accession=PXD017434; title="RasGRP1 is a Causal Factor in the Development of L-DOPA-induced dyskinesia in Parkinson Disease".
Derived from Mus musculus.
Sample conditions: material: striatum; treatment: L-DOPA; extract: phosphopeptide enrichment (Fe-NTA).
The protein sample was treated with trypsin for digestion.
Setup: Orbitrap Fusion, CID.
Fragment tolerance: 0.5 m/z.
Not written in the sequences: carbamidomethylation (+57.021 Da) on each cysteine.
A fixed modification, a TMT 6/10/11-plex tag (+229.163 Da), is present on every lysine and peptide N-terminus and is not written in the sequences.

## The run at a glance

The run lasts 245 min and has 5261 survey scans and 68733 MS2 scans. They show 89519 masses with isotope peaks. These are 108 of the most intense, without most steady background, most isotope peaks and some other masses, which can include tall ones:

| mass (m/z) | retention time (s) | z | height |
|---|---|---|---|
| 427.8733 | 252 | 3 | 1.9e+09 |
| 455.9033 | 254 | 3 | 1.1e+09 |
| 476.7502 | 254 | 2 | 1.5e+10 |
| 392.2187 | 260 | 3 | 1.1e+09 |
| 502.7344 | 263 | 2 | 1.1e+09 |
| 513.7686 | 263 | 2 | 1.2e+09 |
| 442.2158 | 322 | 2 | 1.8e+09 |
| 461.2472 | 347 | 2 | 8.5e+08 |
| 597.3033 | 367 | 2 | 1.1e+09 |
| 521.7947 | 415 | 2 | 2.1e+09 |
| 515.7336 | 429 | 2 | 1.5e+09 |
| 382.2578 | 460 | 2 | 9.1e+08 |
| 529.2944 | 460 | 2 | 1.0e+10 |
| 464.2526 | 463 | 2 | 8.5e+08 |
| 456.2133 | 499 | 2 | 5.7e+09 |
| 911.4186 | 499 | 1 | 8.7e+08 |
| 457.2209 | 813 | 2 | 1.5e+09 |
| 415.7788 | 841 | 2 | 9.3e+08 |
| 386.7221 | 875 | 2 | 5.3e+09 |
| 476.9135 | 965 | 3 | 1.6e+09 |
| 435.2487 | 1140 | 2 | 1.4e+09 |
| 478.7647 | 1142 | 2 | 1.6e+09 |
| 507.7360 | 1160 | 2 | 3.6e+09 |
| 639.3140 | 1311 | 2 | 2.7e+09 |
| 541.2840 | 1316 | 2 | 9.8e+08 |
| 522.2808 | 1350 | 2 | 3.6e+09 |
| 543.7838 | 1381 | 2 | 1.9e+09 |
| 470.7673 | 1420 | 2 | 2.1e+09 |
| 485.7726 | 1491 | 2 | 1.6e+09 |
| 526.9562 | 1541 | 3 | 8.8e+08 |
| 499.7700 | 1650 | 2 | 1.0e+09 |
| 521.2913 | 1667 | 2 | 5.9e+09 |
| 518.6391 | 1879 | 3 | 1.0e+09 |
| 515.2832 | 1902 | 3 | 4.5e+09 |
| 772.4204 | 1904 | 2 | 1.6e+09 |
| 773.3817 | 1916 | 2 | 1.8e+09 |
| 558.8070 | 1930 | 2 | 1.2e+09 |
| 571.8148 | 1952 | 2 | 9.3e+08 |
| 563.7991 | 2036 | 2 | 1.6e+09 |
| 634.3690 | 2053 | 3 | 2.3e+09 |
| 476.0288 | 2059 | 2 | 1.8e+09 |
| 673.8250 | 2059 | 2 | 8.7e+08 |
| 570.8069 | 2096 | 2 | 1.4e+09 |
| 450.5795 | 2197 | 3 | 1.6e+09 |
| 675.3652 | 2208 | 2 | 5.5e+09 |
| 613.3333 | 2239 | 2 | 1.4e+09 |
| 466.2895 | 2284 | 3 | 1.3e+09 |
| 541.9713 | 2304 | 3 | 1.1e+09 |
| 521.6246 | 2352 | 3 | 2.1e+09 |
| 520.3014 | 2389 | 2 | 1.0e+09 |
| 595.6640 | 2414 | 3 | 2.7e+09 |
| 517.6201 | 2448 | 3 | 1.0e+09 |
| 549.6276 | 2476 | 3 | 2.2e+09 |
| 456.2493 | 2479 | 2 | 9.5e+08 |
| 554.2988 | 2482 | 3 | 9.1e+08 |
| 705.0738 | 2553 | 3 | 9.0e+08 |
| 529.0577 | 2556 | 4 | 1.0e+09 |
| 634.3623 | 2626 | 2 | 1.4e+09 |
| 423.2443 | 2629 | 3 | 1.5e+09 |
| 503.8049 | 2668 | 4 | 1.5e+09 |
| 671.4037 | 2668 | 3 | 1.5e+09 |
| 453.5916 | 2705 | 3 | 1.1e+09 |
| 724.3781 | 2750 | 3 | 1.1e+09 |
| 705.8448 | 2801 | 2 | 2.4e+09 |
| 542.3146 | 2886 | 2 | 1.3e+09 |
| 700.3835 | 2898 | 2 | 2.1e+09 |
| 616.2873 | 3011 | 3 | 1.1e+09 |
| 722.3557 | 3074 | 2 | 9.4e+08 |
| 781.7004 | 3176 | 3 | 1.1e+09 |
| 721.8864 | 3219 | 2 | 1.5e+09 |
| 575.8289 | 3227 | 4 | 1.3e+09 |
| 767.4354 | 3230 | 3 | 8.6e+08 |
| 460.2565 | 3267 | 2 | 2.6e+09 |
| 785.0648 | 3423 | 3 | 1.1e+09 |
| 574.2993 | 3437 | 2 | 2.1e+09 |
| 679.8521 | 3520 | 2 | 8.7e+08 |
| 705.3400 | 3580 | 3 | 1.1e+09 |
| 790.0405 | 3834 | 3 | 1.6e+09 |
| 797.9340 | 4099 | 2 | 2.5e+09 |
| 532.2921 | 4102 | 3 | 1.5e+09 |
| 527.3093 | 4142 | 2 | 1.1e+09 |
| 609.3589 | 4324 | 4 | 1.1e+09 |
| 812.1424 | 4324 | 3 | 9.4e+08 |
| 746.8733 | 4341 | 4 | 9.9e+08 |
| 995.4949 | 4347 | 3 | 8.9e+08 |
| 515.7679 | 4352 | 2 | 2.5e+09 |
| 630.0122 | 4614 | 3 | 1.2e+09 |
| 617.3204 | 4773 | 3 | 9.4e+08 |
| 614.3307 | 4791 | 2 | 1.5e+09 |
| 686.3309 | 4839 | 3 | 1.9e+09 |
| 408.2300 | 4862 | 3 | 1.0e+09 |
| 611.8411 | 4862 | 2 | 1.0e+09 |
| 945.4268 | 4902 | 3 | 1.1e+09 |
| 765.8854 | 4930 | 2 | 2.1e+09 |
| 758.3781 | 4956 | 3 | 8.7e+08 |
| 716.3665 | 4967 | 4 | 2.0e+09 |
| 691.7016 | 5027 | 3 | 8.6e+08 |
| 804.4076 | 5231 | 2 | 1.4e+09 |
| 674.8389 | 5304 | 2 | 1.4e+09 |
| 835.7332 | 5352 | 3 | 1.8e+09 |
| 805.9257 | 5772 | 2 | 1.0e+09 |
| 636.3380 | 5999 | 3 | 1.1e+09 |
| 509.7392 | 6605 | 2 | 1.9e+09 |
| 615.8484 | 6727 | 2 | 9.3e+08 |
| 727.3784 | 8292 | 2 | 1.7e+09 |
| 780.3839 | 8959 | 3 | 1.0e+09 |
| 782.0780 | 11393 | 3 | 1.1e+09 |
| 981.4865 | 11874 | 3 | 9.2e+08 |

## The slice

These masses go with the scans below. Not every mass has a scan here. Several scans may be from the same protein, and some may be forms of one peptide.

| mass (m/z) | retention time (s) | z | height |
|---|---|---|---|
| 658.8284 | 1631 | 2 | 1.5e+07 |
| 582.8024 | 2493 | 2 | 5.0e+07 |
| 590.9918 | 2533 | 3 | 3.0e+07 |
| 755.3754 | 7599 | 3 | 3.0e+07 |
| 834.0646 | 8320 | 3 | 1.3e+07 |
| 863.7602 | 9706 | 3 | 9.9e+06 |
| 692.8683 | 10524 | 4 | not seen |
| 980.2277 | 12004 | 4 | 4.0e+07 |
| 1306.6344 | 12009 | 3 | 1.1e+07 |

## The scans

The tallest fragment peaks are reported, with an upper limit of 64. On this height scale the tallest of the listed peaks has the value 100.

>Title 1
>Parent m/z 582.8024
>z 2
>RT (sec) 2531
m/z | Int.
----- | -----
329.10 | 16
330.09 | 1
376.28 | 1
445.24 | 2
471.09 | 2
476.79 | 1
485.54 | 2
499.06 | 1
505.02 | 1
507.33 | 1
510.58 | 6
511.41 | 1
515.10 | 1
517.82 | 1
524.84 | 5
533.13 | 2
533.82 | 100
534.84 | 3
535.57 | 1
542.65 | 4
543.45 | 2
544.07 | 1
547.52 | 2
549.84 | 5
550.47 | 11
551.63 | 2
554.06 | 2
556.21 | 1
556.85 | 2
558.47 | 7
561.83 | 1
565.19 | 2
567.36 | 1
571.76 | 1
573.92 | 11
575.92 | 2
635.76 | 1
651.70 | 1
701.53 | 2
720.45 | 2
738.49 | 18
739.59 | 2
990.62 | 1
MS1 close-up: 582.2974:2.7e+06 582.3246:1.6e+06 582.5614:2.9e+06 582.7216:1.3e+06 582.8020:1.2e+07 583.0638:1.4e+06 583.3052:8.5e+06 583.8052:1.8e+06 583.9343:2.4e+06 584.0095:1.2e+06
Best candidate: unidentified

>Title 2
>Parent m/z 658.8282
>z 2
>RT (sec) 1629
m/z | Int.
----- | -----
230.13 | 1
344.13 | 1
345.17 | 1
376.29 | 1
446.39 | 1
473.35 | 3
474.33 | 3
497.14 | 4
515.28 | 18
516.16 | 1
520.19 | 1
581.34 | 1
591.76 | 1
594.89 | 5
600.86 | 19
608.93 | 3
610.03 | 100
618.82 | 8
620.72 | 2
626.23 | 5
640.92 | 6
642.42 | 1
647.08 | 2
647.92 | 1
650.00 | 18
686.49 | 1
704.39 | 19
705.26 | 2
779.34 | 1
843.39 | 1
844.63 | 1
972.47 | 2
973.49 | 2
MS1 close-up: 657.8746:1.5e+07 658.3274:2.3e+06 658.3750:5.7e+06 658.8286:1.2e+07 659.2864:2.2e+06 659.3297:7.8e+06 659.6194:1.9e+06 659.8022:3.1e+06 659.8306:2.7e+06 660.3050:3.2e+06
Best candidate: ESS[Phospho]PSGSK (95%)
Source protein: MICOS complex subunit Mic19 (Chchd3, Q9CRB9)
Explained peaks: 515.28 = b3-H3PO4, 516.16 = b3-H3PO4 isotope, 610.03 = precursor-H3PO4(2+), 650.00 = precursor-H2O(2+), 704.39 = y5, 705.26 = y5 isotope, 843.39 = b7-H3PO4

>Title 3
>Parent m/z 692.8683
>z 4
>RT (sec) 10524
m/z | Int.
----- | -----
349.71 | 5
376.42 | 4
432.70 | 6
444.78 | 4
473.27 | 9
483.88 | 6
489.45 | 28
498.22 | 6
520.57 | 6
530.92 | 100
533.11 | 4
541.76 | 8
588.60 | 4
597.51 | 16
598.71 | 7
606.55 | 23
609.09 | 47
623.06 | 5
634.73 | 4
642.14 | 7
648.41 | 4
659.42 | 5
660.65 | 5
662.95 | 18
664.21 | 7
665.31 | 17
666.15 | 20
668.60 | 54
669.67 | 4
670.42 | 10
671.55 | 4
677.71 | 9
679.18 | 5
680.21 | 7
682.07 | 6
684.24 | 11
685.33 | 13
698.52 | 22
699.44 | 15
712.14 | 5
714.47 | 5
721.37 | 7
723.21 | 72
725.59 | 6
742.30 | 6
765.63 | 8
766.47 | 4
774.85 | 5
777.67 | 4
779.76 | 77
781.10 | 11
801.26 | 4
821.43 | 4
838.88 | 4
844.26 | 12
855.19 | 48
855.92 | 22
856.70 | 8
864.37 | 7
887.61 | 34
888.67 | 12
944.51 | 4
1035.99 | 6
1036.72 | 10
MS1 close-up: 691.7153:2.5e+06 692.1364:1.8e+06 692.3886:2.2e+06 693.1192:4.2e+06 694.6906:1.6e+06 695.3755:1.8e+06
Best candidate: GSVGPAPSLSELDLRPPS[Phospho]PINLSR (98%)
Source protein: Proline-rich transmembrane protein 3 (Prrt3, Q6PE13)
Explained peaks: 473.27 = b3, 489.45 = y4, 530.92 = y9(2+), 606.55 = b11(2+), 609.09 = y10(2+), 662.95 = b12(2+), 668.60 = precursor-H3PO4(4+), 670.42 = a6, 698.52 = b6, 723.21 = y12(2+), 779.76 = y13(2+), 844.26 = y14(2+), 855.19 = b15(2+), 887.61 = y15(2+)

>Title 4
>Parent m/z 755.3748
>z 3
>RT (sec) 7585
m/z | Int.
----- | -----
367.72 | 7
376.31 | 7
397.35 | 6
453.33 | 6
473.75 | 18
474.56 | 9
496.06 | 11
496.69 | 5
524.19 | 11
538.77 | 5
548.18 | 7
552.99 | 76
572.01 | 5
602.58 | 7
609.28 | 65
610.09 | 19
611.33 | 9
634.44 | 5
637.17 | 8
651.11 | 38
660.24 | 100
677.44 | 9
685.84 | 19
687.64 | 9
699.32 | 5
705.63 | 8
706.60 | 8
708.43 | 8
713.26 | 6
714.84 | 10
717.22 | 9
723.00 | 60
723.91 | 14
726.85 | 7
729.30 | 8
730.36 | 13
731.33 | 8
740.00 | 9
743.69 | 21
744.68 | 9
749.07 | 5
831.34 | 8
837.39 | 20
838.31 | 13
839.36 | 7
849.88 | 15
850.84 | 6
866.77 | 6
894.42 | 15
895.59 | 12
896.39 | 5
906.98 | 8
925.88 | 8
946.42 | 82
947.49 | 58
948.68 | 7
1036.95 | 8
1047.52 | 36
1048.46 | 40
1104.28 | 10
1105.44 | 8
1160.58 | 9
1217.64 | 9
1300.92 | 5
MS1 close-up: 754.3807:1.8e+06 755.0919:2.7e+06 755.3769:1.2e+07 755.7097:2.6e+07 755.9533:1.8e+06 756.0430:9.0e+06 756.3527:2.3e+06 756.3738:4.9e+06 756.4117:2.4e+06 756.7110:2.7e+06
Best candidate: S[Phospho]PSGGAAGPLLTPSQSLDGSR (55%); SPS[Phospho]GGAAGPLLTPSQSLDGSR (35%)
Positional isomers that this scan does not fully resolve.
Source protein: BTB/POZ domain-containing protein KCTD12 (Kctd12, Q6WVG3)
Explained peaks under the best match: 473.75 = y9(2+), 524.19 = y10(2+), 552.99 = b10(2+), 609.28 = b11(2+), 634.44 = y6, 637.17 = y12(2+), 651.11 = b12-H2O(2+), 660.24 = b12(2+), 685.84 = y13(2+), 699.32 = b13-H2O(2+), 708.43 = b13(2+), 714.84 = y14(2+), 723.00 = precursor-H3PO4(3+), 831.34 = y8-H2O, 837.39 = b7, 838.31 = b7 isotope, 894.42 = b8, 906.98 = b17-H2O(2+), 946.42 = y9, 947.49 = y9 isotope, 1047.52 = y10, 1160.58 = y11, 1217.64 = b11

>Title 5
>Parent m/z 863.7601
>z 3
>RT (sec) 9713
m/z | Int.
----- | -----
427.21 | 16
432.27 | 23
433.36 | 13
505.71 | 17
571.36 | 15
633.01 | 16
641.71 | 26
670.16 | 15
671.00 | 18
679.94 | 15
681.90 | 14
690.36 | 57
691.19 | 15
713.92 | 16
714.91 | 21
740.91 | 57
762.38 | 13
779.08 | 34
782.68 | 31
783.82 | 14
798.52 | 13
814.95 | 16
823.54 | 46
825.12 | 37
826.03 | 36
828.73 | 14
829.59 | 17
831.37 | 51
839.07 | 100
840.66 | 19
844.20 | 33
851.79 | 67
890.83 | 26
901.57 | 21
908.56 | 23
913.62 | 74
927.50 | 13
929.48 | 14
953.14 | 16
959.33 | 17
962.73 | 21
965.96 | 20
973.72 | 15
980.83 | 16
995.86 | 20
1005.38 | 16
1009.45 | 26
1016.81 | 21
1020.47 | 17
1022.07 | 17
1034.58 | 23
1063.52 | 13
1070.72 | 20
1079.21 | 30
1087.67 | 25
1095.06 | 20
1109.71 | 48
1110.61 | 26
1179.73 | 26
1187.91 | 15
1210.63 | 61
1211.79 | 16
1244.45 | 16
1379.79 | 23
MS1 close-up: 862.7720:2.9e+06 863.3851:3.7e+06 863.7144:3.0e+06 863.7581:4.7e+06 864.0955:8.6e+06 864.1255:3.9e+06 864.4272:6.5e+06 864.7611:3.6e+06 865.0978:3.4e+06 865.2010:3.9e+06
Best candidate: NAAGEAGLPVTPGSGPWGS[Phospho]AASLGR (65%); NAAGEAGLPVTPGSGPWGSAAS[Phospho]LGR (15%); NAAGEAGLPVTPGS[Phospho]GPWGSAASLGR (5%)
Positional isomers that this scan does not fully resolve.
Source protein: Proline-rich transmembrane protein 3 (Prrt3, Q6PE13)
Explained peaks under the best match: 432.27 = y4, 641.71 = y13(2+) or y14-H3PO4(2+), 690.36 = y14(2+), 740.91 = y15(2+), 798.52 = y8, 831.37 = precursor-H3PO4(3+), 839.07 = y17(2+), 913.62 = b8, 1063.52 = y10-H2O, 1070.72 = b21-H2O(2+), 1079.21 = y23-H2O(2+) or b21(2+), 1109.71 = b10, 1110.61 = b10 isotope, 1179.73 = b23(2+), 1210.63 = b11, 1211.79 = b11 isotope, 1379.79 = y14

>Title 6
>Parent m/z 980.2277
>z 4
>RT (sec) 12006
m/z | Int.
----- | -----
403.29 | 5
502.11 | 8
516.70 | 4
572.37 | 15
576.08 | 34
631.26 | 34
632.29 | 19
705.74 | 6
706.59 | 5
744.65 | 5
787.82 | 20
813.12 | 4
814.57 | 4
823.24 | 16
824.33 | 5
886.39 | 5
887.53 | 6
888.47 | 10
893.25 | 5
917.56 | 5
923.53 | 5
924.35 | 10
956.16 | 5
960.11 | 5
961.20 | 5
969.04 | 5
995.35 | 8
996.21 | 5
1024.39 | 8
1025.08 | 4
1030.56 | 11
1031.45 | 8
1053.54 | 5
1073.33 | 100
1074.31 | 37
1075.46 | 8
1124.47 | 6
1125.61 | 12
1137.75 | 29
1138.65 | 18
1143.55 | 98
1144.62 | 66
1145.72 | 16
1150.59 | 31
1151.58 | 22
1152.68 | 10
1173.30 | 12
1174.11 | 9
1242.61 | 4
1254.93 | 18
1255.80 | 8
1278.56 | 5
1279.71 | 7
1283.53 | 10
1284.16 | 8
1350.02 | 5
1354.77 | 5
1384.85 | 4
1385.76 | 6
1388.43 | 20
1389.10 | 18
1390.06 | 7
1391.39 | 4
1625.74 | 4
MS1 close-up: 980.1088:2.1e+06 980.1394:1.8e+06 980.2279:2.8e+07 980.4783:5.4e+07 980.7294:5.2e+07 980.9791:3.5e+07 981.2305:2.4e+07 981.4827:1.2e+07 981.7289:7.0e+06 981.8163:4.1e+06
Best candidate: EGSLGDELLPLGYAEPEPQEGASAGAPS[Phospho]PTLELASR (75%); EGSLGDELLPLGYAEPEPQEGASAGAPSPTLELAS[Phospho]R (10%); something unlisted (15%)
Positional isomers that this scan does not fully resolve.
Source protein: BTB/POZ domain-containing protein KCTD12 (Kctd12, Q6WVG3)
Explained peaks under the best match: 572.37 = b9(2+), 576.08 = y10(2+), 823.24 = b14(2+), 886.39 = y8, 917.56 = b7, 960.11 = y19(2+), 1030.56 = b8, 1031.45 = b8 isotope, 1053.54 = y9, 1073.33 = y21(2+), 1125.61 = b9-H2O, 1137.75 = y22(2+), 1143.55 = b9, 1144.62 = b9 isotope, 1150.59 = y10, 1151.58 = y10 isotope, 1173.30 = y23(2+), 1254.93 = y24(2+), 1278.56 = y12, 1283.53 = y25(2+), 1384.85 = b26(2+), 1388.43 = y27(2+)

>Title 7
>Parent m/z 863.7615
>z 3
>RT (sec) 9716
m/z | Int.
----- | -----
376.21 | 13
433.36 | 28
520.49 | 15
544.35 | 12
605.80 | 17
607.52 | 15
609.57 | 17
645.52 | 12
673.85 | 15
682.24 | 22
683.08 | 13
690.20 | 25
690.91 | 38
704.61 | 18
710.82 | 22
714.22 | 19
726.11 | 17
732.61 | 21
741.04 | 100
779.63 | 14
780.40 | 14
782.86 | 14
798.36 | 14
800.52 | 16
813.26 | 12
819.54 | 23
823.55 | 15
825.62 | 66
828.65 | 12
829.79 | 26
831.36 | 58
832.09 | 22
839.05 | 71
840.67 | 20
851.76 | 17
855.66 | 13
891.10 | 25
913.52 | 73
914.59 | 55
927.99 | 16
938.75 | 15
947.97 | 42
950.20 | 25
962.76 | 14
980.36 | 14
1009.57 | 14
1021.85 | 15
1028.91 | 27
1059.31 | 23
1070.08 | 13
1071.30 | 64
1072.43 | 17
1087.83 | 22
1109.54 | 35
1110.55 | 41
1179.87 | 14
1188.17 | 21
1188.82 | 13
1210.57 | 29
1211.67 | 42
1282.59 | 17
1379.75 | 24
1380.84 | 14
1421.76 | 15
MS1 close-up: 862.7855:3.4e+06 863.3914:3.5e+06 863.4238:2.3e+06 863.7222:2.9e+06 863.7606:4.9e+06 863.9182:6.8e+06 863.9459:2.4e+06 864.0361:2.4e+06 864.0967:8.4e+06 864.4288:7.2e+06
Best candidate: NAAGEAGLPVTPGSGPWGSAAS[Phospho]LGR (60%); NAAGEAGLPVTPGSGPWGS[Phospho]AASLGR (25%)
Positional isomers that this scan does not fully resolve.
Source protein: Proline-rich transmembrane protein 3 (Prrt3, Q6PE13)
Explained peaks under the best match: 645.52 = b12-H2O(2+), 673.85 = b13-H2O(2+), 690.20 = y14(2+), 741.04 = y15(2+) or y7, 798.36 = y8, 800.52 = b7, 831.36 = precursor-H3PO4(3+), 839.05 = y17(2+), 913.52 = b8, 1087.83 = y23(2+), 1109.54 = b10, 1179.87 = b23(2+), 1210.57 = b11, 1282.59 = y13, 1379.75 = y14, 1380.84 = y14 isotope

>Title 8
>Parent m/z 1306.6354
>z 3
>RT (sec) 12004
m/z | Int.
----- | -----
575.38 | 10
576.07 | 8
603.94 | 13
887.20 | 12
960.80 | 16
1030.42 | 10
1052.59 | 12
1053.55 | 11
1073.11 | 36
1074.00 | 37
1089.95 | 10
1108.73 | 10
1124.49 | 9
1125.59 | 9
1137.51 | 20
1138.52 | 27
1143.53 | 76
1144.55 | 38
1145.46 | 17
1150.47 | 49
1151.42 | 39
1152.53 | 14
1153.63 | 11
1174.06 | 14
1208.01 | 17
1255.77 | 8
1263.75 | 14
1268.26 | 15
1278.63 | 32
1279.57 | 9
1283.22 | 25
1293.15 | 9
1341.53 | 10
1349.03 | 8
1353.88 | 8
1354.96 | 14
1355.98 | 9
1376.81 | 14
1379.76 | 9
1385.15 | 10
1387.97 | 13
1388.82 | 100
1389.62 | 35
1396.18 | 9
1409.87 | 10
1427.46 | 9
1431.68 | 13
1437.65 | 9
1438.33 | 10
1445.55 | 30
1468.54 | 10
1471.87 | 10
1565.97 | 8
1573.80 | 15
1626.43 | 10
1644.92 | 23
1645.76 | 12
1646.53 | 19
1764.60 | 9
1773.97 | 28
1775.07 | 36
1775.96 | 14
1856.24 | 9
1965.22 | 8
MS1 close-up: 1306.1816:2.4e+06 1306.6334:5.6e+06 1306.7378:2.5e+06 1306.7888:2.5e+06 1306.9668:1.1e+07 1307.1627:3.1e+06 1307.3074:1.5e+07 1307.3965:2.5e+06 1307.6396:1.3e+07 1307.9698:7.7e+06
Best candidate: EGSLGDELLPLGYAEPEPQEGASAGAPS[Phospho]PTLELASR (70%); EGSLGDELLPLGYAEPEPQEGASAGAPSPT[Phospho]LELASR (10%); EGSLGDELLPLGYAEPEPQEGASAGAPSPTLELAS[Phospho]R (5%)
Positional isomers that this scan does not fully resolve.
Source protein: BTB/POZ domain-containing protein KCTD12 (Kctd12, Q6WVG3)
Explained peaks under the best match: 575.38 = y5, 576.07 = y10(2+), 1030.42 = b8, 1052.59 = y10-H3PO4, 1073.11 = y21(2+), 1137.51 = y22(2+), 1143.53 = b9, 1144.55 = b9 isotope, 1150.47 = y10, 1151.42 = y10 isotope, 1278.63 = y12, 1279.57 = y12 isotope, 1283.22 = y25(2+), 1349.03 = b25(2+), 1353.88 = b11, 1385.15 = b26(2+), 1387.97 = y27(2+), 1409.87 = y15-H3PO4, 1565.97 = y30(2+), 1573.80 = b13, 1644.92 = b14, 1645.76 = b14 isotope, 1773.97 = b15, 1775.07 = b15 isotope

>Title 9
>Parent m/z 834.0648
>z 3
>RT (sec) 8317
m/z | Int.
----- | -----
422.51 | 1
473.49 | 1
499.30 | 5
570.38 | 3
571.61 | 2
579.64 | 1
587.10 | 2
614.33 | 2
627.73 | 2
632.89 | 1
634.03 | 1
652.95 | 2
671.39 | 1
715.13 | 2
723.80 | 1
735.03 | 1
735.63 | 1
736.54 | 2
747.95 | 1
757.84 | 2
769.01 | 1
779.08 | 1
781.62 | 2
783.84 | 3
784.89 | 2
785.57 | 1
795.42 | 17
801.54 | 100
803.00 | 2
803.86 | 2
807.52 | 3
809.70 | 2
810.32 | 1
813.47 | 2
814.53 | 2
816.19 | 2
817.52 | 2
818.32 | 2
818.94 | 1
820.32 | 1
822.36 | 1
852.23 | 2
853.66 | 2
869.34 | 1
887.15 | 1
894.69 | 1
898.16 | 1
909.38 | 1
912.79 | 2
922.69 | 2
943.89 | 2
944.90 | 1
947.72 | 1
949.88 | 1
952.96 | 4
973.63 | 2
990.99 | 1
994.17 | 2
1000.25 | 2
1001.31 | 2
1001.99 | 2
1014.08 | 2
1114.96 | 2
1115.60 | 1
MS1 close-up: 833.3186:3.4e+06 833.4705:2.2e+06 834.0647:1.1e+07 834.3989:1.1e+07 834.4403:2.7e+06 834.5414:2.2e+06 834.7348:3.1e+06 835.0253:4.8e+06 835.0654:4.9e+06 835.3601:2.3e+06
Best candidate: unknown

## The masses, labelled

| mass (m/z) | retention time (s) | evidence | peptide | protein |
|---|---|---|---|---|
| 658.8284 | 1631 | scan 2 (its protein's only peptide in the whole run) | ESS[Phospho]PSGSK | Chchd3 (rests on one peptide) |
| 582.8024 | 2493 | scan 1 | no label | - |
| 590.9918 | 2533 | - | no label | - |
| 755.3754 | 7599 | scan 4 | S[Phospho]PSGGAAGPLLTPSQSLDGSR (site uncertain) | Kctd12 |
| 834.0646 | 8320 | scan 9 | no label | - |
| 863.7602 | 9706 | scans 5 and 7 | NAAGEAGLPVTPGSGPWGS[Phospho]AASLGR (site uncertain) | Prrt3 |
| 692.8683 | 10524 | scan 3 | GSVGPAPSLSELDLRPPS[Phospho]PINLSR | Prrt3 |
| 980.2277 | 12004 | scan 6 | EGSLGDELLPLGYAEPEPQEGASAGAPS[Phospho]PTLELASR (site uncertain) | Kctd12 |
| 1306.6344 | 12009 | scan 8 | EGSLGDELLPLGYAEPEPQEGASAGAPS[Phospho]PTLELASR (site uncertain) | Kctd12 |

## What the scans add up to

- Scans 3, 5 and 7: 2 peptides of Proline-rich transmembrane protein 3 (Prrt3, Q6PE13). These scans cover residues 747-771 and 782-805 of its 971 residues.
- Scans 4, 6 and 8: 2 peptides of BTB/POZ domain-containing protein KCTD12 (Kctd12, Q6WVG3). These scans cover residues 151-207 of its 327 residues.